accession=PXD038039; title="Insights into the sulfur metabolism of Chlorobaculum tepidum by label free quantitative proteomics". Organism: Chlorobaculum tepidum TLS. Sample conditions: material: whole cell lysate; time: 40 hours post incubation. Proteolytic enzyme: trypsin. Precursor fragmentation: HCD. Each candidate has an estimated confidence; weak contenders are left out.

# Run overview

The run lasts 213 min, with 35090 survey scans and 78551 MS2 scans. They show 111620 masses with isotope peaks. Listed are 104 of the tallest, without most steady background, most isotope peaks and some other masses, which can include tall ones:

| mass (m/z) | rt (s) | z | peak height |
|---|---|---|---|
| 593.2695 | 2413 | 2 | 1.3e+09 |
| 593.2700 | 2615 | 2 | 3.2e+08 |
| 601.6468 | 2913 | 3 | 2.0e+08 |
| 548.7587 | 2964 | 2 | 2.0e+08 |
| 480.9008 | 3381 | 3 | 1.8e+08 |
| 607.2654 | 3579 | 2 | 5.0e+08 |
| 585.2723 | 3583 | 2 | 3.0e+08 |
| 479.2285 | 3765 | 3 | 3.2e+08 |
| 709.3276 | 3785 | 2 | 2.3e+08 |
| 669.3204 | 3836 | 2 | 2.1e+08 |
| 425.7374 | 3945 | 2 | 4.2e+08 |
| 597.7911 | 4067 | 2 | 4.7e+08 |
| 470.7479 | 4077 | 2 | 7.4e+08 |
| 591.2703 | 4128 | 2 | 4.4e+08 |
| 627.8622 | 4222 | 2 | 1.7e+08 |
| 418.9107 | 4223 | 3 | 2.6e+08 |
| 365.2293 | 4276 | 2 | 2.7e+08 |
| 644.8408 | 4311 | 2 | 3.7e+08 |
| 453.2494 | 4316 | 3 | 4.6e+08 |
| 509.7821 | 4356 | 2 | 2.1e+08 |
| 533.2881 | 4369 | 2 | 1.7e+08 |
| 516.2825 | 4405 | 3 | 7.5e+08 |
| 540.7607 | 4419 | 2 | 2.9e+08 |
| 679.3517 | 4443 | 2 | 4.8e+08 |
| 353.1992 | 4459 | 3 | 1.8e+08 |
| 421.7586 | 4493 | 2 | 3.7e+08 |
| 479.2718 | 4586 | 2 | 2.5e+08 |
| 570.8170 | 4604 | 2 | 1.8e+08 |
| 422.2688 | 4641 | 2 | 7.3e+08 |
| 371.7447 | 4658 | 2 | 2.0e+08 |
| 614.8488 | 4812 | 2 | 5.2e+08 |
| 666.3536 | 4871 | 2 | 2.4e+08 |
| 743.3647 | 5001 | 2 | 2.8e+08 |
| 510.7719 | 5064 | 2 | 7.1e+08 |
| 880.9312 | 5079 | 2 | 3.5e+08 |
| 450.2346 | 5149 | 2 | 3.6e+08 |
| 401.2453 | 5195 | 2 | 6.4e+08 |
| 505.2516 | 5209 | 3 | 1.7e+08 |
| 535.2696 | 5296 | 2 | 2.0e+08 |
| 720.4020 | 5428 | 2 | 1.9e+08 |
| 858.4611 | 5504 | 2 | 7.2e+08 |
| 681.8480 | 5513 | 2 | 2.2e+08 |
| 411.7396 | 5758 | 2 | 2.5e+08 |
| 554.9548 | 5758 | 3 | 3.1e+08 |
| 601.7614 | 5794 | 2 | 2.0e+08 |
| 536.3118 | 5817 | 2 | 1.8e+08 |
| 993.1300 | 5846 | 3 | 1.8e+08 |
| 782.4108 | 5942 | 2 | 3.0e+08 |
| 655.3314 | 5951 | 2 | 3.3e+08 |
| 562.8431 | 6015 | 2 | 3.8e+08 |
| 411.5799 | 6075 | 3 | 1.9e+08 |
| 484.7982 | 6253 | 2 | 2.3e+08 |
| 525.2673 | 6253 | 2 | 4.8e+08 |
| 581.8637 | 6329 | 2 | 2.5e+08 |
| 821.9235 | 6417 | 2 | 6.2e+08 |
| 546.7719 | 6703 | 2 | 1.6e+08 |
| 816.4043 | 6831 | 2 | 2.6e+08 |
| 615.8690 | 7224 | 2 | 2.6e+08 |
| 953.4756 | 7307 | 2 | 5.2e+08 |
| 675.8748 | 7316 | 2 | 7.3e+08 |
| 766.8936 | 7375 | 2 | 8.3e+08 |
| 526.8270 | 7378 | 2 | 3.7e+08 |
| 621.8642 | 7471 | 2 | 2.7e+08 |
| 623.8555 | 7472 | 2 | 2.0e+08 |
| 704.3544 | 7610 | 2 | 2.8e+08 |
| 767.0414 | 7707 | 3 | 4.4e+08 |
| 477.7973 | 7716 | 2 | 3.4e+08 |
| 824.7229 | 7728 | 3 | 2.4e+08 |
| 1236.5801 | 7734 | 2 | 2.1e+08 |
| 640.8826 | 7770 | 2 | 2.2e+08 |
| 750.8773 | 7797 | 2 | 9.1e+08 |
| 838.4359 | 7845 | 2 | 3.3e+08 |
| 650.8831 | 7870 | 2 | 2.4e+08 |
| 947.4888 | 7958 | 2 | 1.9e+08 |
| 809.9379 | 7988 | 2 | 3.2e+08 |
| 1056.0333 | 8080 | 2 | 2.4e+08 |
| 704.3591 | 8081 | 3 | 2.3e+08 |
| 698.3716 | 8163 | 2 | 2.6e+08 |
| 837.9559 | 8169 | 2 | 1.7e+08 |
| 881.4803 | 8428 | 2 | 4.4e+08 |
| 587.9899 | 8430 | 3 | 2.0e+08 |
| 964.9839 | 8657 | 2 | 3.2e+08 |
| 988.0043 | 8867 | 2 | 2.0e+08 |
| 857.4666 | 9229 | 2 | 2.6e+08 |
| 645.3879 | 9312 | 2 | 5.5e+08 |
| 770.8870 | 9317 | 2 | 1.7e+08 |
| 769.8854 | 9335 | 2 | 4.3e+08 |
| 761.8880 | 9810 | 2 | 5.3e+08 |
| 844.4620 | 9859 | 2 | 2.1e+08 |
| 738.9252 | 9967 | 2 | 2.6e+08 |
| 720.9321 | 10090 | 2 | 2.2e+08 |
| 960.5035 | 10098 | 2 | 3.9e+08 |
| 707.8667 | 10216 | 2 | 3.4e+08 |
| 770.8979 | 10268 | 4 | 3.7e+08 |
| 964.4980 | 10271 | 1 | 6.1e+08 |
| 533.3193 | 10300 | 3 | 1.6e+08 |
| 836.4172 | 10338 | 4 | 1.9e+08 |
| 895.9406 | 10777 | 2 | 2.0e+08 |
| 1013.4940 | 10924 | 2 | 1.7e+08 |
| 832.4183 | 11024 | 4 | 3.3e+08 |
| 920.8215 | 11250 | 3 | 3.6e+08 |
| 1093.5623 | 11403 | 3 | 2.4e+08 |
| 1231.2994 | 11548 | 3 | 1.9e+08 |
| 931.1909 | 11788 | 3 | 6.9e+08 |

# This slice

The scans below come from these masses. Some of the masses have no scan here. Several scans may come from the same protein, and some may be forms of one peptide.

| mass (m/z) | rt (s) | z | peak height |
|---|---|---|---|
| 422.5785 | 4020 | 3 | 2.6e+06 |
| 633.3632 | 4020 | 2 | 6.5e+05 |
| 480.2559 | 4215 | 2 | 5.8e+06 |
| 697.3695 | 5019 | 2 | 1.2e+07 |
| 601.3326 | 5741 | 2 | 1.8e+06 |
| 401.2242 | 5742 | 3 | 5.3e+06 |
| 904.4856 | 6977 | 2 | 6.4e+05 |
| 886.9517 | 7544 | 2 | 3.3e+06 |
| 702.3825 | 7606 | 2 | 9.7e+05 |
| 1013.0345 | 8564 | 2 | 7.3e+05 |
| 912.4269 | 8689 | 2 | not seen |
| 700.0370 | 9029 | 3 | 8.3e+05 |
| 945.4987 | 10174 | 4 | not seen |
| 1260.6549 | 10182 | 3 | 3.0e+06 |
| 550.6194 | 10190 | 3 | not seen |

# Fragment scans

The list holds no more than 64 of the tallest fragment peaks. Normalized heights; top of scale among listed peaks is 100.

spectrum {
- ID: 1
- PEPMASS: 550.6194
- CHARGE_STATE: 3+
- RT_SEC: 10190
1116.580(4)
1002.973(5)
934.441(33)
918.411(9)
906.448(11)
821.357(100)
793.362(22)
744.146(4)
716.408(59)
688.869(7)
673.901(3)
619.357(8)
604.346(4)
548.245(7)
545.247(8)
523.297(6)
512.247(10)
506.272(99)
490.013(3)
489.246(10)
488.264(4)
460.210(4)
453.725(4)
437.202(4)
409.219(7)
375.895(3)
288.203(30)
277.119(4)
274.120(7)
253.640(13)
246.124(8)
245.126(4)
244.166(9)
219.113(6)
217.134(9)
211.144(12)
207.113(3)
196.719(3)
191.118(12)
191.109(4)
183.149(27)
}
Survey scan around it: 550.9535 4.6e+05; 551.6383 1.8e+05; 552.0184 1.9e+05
Ions assigned: 409.219 [y3 +FSR]; 506.272 [y4 +P]; 253.640 [y4²⁺]; 619.357 [y5 +L]; 716.408 [y6 +P]; 688.869 [y11²⁺]; 274.120 [b2 +SW]; 545.247 [b4 +DR]; 821.357 [b6 +FE]; 934.441 [b7 +I]; 245.126 [y2-NH3]; 488.264 [y4-H2O]; 489.246 [y4-NH3]; 246.124 [a2]; 793.362 [a6]; 906.448 [a7]; 183.149 [internal IP-CO]; 211.144 [internal IP]; 277.119 [internal FE]; 548.245 [internal DRFE]
Possible peptides:
1. SWDRFEIPLPFSR: almost certain, 99%

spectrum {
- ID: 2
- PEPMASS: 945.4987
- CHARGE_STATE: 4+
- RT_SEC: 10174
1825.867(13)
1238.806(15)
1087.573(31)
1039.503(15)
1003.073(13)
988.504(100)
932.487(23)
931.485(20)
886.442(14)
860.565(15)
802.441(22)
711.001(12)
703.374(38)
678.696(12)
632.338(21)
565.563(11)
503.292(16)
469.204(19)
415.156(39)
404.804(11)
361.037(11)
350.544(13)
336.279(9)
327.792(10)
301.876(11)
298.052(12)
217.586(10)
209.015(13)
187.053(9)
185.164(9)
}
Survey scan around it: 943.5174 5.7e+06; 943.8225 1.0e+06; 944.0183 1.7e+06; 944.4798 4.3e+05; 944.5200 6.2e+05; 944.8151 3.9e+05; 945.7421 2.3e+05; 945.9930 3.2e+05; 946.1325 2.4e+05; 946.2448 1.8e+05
Ions assigned: 503.292 [y4]; 632.338 [y5 +E]; 703.374 [y6 +A]; 802.441 [y7 +V]; 931.485 [y8 +E]; 988.504 [y9 +G]; 1087.573 [y10 +V]; 415.156 [b5]; 932.487 [y8 13C]
Possible peptides:
1. DGGNAVGVSGLDADTILAKPSPNASTLGLVGEVAEINTR: about even, 60%

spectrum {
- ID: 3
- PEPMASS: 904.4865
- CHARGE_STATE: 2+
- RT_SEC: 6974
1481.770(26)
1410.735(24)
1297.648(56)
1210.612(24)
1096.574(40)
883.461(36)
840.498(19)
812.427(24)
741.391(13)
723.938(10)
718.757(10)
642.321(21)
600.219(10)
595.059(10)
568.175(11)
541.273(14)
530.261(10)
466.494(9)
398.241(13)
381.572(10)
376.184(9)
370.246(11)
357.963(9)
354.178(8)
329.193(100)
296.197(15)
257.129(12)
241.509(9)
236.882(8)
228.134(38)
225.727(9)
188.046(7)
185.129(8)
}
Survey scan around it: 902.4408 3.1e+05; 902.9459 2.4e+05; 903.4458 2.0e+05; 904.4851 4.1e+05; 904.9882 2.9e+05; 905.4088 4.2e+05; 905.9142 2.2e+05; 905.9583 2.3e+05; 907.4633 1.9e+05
Ions assigned: 329.193 [y3 +GPR]; 541.273 [y5 +PD]; 642.321 [y6 +T]; 741.391 [y7 +V]; 812.427 [y8 +A]; 883.461 [y9 +A]; 1096.574 [y12 +GGV]; 1210.612 [y13 +N]; 1297.648 [y14 +S]; 1410.735 [y15 +L]; 1481.770 [y16 +A]; 228.134 [b3 +GIG]; 398.241 [b5 +VA]; 370.246 [a5]; 185.129 [internal AL]
Possible peptides:
1. GIGVALSNGGVAAVTPDGPR: almost certain, 99%

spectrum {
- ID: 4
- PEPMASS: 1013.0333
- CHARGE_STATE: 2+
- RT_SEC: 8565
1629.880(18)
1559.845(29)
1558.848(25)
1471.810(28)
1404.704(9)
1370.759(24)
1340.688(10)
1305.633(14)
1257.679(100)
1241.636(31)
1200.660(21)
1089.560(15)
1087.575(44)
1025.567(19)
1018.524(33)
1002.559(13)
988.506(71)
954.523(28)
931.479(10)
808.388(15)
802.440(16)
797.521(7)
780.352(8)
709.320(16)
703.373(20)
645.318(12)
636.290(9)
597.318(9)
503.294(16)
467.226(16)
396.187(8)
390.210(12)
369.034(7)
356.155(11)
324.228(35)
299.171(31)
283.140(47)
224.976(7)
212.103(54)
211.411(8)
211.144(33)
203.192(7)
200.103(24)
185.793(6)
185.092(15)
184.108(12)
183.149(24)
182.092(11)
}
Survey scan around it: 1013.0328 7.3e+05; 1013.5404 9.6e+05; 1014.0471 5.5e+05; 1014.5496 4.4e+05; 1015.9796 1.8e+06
Ions assigned: 390.210 [y3 +NTR]; 503.294 [y4 +I]; 703.373 [y6 +AE]; 802.440 [y7 +V]; 931.479 [y8 +E]; 988.506 [y9 +G]; 1087.575 [y10 +V]; 1200.660 [y11 +L]; 1257.679 [y12 +G]; 1370.759 [y13 +L]; 1471.810 [y14 +T]; 1558.848 [y15 +S]; 1629.880 [y16 +A]; 185.092 [b2 +PS]; 396.187 [b4 +PN]; 467.226 [b5 +A]; 808.388 [b9-NH3]; 184.108 [internal PN-CO]; 212.103 [internal PN]; 283.140 [internal PNA]; 1559.845 [y15 13C]
Possible peptides:
1. PSPNASTLGLVGEVAEINTR: almost certain, 99%

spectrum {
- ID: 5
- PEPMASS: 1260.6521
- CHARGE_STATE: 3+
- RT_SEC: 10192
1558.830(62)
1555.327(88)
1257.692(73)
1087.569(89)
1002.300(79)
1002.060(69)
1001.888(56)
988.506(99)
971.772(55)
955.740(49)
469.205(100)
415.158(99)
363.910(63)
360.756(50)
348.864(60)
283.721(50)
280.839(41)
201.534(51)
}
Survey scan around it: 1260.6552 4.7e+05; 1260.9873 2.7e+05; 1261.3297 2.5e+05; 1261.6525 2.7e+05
Ions assigned: 988.506 [y9]; 1087.569 [y10 +V]; 1257.692 [y12 +GL]; 1558.830 [y15 +STL]; 1555.327 [y31²⁺]; 415.158 [b5]
Possible peptides:
1. DGGNAVGVSGLDADTILAKPSPNASTLGLVGEVAEINTR as its M+1 isotope: about even, 60%

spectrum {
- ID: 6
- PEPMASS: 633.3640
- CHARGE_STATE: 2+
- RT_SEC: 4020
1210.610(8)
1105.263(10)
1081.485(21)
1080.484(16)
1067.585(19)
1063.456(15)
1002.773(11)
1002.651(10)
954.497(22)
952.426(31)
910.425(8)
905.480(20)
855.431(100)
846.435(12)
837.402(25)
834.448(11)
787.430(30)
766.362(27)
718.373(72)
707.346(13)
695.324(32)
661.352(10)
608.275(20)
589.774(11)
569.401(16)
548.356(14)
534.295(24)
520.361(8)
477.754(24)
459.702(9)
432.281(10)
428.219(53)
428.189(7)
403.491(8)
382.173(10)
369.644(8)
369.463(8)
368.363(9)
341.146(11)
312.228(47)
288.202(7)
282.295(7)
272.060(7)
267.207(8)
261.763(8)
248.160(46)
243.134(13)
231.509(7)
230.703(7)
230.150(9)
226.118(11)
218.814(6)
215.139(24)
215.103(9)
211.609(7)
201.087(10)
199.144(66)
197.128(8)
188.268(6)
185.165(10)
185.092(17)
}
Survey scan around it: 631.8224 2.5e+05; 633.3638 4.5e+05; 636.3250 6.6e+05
Ions assigned: 248.160 [y2 +TK]; 432.281 [y4 +AI]; 661.352 [y7 +GGD]; 718.373 [y8 +G]; 855.431 [y9 +H]; 428.219 [y9²⁺]; 954.497 [y10 +V]; 477.754 [y10²⁺]; 1067.585 [y11 +I]; 534.295 [y11²⁺]; 199.144 [b2 +VV]; 312.228 [b3 +I]; 548.356 [b5 +VH]; 834.448 [b9]; 905.480 [b10 +A]; 230.150 [y2-H2O]; 520.361 [a5]; 197.128 [internal IT-H2O]; 215.139 [internal IT]
Possible peptides:
1. VVIVHGGGDAITK: almost certain, 99%
Likely interfering peptide: SPQDAAGWYNR, 2+, precursor 632.79. Ions: 185.092 [b2]; 695.324 [y5]; 766.362 [y6]; 837.402 [y7]; 952.426 [y8]; 1080.484 [y9]

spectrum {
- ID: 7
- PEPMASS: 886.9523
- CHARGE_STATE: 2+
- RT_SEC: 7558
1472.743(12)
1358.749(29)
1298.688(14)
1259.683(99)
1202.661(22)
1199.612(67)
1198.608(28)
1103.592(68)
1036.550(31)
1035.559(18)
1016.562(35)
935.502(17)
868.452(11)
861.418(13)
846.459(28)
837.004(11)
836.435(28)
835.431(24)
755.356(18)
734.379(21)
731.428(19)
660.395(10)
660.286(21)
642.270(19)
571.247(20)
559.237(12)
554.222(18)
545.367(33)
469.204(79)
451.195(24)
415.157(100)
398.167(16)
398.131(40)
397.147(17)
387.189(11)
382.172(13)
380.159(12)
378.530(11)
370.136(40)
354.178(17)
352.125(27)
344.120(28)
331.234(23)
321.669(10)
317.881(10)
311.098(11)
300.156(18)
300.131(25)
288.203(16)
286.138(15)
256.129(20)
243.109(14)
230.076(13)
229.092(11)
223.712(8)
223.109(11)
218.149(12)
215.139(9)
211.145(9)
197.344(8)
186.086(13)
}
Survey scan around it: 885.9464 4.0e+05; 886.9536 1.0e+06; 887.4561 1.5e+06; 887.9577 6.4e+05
Ions assigned: 218.149 [y2 +AK]; 331.234 [y3 +L]; 545.367 [y5 +TI]; 660.395 [y6 +D]; 731.428 [y7 +A]; 846.459 [y8 +D]; 1016.562 [y10 +GL]; 1103.592 [y11 +S]; 1202.661 [y12 +V]; 1259.683 [y13 +G]; 1358.749 [y14 +V]; 230.076 [b3 +DGG]; 344.120 [b4 +N]; 415.157 [b5 +A]; 571.247 [b7 +VG]; 397.147 [b5-H2O]; 398.131 [b5-NH3]; 554.222 [b7-NH3]; 186.086 [internal NA]; 215.139 [internal TI]; 229.092 [internal GGN]; 243.109 [internal GNA]; 286.138 [internal GLD]; 300.131 [internal GGNA]; 300.156 [internal LDA]
Possible peptides:
1. DGGNAVGVSGLDADTILAK: almost certain, 99%

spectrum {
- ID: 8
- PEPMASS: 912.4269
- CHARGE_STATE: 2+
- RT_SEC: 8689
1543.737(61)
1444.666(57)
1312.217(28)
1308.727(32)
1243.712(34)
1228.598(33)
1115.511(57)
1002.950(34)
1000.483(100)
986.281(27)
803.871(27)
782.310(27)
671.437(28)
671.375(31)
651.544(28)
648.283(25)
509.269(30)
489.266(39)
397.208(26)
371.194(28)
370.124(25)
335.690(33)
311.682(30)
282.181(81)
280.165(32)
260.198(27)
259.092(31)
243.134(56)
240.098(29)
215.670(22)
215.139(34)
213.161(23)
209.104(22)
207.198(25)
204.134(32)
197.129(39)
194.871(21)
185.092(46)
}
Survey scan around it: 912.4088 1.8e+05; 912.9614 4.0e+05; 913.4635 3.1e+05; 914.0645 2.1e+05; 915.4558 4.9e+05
Ions assigned: -
Possible peptides: not identified

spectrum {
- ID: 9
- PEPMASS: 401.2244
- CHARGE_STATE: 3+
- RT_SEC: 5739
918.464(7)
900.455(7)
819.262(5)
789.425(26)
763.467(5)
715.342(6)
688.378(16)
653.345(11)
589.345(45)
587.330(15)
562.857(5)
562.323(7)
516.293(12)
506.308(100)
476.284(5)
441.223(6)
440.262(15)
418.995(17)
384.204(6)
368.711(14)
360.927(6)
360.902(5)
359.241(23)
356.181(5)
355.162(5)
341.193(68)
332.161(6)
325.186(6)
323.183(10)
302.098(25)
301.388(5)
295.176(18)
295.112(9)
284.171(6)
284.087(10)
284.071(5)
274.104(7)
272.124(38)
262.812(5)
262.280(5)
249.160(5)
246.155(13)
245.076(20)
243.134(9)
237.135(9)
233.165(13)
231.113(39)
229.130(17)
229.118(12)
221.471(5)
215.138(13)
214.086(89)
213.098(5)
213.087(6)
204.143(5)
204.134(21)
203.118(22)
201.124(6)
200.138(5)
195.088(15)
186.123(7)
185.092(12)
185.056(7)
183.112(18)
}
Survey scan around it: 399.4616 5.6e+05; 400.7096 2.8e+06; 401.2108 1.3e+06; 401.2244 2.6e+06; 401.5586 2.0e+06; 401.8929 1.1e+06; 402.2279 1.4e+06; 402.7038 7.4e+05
Ions assigned: 204.134 [y2 +GK]; 341.193 [y3 +H]; 440.262 [y4 +V]; 587.330 [y5 +F]; 688.378 [y6 +T]; 789.425 [y7 +T]; 918.464 [y8 +E]; 186.123 [y2-H2O]; 323.183 [y3-H2O]; 900.455 [y8-H2O]
Possible peptides:
1. LGLETTFVHGK: almost certain, 99%

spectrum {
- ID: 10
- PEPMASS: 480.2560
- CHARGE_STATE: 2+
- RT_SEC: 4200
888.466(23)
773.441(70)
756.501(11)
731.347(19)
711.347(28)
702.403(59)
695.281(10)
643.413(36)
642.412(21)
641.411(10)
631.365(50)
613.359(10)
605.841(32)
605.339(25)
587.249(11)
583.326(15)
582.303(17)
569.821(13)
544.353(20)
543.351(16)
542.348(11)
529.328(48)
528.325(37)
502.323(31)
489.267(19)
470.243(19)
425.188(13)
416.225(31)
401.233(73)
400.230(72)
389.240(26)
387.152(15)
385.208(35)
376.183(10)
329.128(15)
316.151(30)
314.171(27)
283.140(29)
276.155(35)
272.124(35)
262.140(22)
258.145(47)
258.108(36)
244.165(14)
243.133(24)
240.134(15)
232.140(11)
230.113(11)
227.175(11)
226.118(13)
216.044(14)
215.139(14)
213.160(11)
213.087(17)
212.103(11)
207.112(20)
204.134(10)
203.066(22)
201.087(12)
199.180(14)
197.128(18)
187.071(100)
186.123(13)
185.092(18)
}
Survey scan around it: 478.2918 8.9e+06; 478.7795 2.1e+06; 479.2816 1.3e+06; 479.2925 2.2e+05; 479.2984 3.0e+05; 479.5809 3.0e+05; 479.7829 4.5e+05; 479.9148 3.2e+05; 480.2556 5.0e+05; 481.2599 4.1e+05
Ions assigned: 276.155 [y2 +EK]; 389.240 [y3 +I]; 502.323 [y4 +L]; 631.365 [y5 +E]; 702.403 [y6 +A]; 773.441 [y7 +A]; 888.466 [y8 +D]; 187.071 [b2 +AD]; 258.108 [b3 +A]; 258.145 [y2-H2O]; 613.359 [y5-H2O]; 230.113 [a3]; 272.124 [internal AAE]; 314.171 [internal AEL]; 385.208 [internal AAEL]; 387.152 [internal DAAE]
Possible peptides:
1. ADAAELIEK: almost certain, 99%

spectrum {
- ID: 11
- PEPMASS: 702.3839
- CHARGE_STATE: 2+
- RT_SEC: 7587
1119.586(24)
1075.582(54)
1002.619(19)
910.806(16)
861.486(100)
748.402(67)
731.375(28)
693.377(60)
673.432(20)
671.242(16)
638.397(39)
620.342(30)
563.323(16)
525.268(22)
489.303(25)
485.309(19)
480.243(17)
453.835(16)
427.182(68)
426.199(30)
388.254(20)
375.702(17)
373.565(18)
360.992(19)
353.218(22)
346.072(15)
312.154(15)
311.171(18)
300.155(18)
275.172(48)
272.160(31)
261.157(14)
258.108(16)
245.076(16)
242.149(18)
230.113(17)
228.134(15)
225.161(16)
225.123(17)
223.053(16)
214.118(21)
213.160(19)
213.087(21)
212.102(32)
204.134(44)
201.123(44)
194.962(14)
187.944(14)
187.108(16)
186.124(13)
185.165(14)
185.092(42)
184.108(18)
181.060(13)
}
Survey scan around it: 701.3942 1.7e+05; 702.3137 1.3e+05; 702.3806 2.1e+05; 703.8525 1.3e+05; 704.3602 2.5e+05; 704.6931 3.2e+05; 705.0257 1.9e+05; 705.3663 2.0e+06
Ions assigned: 204.134 [y2 +GK]; 275.172 [y3 +A]; 388.254 [y4 +L]; 489.303 [y5 +T]; 620.342 [y6 +M]; 748.402 [y7 +Q]; 861.486 [y8 +I]; 1075.582 [y10 +DV]; 230.113 [b2 +QT]; 186.124 [y2-H2O]; 187.108 [y2-NH3]; 731.375 [y7-NH3]; 212.102 [b2-H2O]; 213.087 [b2-NH3]; 311.171 [b3-H2O]; 312.154 [b3-NH3]; 426.199 [b4-H2O]; 427.182 [b4-NH3]; 525.268 [b5-H2O]; 693.377 [precursor-H2O²⁺]; 185.165 [internal VI-CO]; 201.123 [internal TV]; 213.160 [internal VI]; 242.149 [internal IQ]
Possible peptides:
1. QTVDVIQMTLAGK: almost certain, 99%

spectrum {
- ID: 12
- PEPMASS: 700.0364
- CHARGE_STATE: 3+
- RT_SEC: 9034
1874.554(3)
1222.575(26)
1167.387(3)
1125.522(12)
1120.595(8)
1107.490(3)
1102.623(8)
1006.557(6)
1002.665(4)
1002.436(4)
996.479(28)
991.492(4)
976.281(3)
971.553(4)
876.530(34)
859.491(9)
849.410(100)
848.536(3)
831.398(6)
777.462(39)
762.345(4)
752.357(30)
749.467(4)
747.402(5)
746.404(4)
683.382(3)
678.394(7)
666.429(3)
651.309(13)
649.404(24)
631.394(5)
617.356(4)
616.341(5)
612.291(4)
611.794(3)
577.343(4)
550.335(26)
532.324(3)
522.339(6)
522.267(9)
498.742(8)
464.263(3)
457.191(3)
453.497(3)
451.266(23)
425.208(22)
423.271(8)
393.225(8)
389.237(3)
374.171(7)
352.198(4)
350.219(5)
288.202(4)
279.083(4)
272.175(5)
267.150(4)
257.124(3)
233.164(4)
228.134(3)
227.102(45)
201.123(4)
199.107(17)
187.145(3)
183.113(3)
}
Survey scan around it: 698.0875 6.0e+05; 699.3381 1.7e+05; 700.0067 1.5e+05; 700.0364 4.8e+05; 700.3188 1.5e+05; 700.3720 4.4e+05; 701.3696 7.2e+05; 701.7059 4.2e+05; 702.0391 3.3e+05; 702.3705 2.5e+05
Ions assigned: 393.225 [y3 +AFR]; 522.267 [y4 +E]; 651.309 [y5 +E]; 752.357 [y6 +T]; 849.410 [y7 +P]; 425.208 [y7²⁺]; 996.479 [y8 +F]; 498.742 [y8²⁺]; 1125.522 [y9 +E]; 1222.575 [y10 +P]; 611.794 [y10²⁺]; 201.123 [b2 +VT]; 451.266 [b4 +LH]; 550.335 [b5 +V]; 649.404 [b6 +V]; 777.462 [b7 +Q]; 389.237 [b7²⁺]; 876.530 [b8 +V]; 1102.623 [b10 +PE]; 831.398 [y7-H2O]; 183.113 [b2-H2O]; 532.324 [b5-H2O]; 631.394 [b6-H2O]; 616.341 [b11-H2O²⁺]; 423.271 [a4]; 522.339 [a5]; 749.467 [a7]; 848.536 [a8]; 199.107 [internal PT]; 227.102 [internal PE]; 228.134 [internal VQ]; 350.219 [internal LHV]; 352.198 [internal TLH]; 374.171 [internal PEF]; 457.191 [internal PTEE]; 464.263 [internal HVVQ]; 612.291 [y10²⁺ 13C]
Possible peptides:
1. VTLHVVQVPEFPTEEAFR: almost certain, 99%

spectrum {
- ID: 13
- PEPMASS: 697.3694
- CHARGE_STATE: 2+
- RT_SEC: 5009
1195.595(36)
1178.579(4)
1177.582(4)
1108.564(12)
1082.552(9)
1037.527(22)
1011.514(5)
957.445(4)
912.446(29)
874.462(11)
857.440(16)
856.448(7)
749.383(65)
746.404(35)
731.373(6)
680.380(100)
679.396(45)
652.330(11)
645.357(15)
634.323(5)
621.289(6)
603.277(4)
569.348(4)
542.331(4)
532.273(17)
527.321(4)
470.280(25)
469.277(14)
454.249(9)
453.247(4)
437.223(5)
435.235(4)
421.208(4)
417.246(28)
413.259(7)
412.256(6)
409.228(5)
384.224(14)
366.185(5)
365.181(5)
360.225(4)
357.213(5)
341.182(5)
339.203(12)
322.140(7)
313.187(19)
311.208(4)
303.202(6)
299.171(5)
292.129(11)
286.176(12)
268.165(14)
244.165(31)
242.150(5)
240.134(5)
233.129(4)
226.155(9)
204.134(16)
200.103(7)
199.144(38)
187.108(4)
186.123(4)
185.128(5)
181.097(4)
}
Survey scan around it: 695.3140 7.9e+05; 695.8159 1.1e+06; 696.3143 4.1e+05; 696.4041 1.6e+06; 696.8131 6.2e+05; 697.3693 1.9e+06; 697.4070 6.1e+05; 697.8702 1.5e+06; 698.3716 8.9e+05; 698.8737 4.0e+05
Ions assigned: 204.134 [y2 +GK]; 303.202 [y3 +V]; 360.225 [y4 +G]; 417.246 [y5 +G]; 532.273 [y6 +D]; 645.357 [y7 +L]; 746.404 [y8 +T]; 874.462 [y9 +Q]; 1037.527 [y10 +Y]; 1108.564 [y11 +A]; 1195.595 [y12 +S]; 199.144 [b2 +VV]; 286.176 [b3 +S]; 357.213 [b4 +A]; 749.383 [b7 +YQT]; 186.123 [y2-H2O]; 187.108 [y2-NH3]; 856.448 [y9-H2O]; 857.440 [y9-NH3]; 1177.582 [y12-H2O]; 1178.579 [y12-NH3]; 268.165 [b3-H2O]; 339.203 [b4-H2O]; 731.373 [b7-H2O]; 292.129 [internal YQ]; 322.140 [internal SAY]; 421.208 [internal VSAY]
Possible peptides:
1. VVSAYQTLDGGVGK: almost certain, 99%
Likely interfering peptide: AIQAVYPPGSTYK, 2+, precursor 697.87. Ions: 185.128 [b2]; 313.187 [b3]; 384.224 [b4]; 652.330 [y6]; 912.446 [y8]; 1011.514 [y9]; 1082.552 [y10]

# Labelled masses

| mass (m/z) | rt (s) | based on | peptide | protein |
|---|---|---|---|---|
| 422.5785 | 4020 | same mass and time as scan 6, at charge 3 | VVIVHGGGDAITK | argB |
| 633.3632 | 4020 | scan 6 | VVIVHGGGDAITK | argB |
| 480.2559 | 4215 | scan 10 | ADAAELIEK | argB |
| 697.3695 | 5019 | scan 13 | VVSAYQTLDGGVGK | argB |
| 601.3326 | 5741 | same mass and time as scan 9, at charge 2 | LGLETTFVHGK | argB |
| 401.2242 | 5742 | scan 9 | LGLETTFVHGK | argB |
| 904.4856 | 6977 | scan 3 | GIGVALSNGGVAAVTPDGPR | DUF374 domain-containing protein (Q8KBV7) |
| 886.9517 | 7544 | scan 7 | DGGNAVGVSGLDADTILAK | argB |
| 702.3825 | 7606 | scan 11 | QTVDVIQMTLAGK | argB |
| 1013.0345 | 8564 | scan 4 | PSPNASTLGLVGEVAEINTR | argB |
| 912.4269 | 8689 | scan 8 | unlabelled | - |
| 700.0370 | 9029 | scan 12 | VTLHVVQVPEFPTEEAFR | DUF374 domain-containing protein (Q8KBV7) |
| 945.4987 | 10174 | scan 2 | DGGNAVGVSGLDADTILAKPSPNASTLGLVGEVAEINTR (uncertain) | argB, if the peptide is right |
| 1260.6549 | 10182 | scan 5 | DGGNAVGVSGLDADTILAKPSPNASTLGLVGEVAEINTR as its M+1 isotope (uncertain) | argB, if the peptide is right |
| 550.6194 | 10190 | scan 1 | SWDRFEIPLPFSR | DUF374 domain-containing protein (Q8KBV7) |

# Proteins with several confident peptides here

- Scans 1, 3 and 12: 3 peptides of DUF374 domain-containing protein (CT1675, Q8KBV7). These scans cover residues 109-128, 164-176 and 179-196 of its 209 residues.
- Scans 4, 6, 7, 9, 10, 11 and 13: 7 peptides of Acetylglutamate kinase (argB, P59297). These scans cover residues 49-61, 66-76, 82-94, 106-144, 212-220 and 231-244 of its 285 residues. Scans 2 and 5 may belong here too.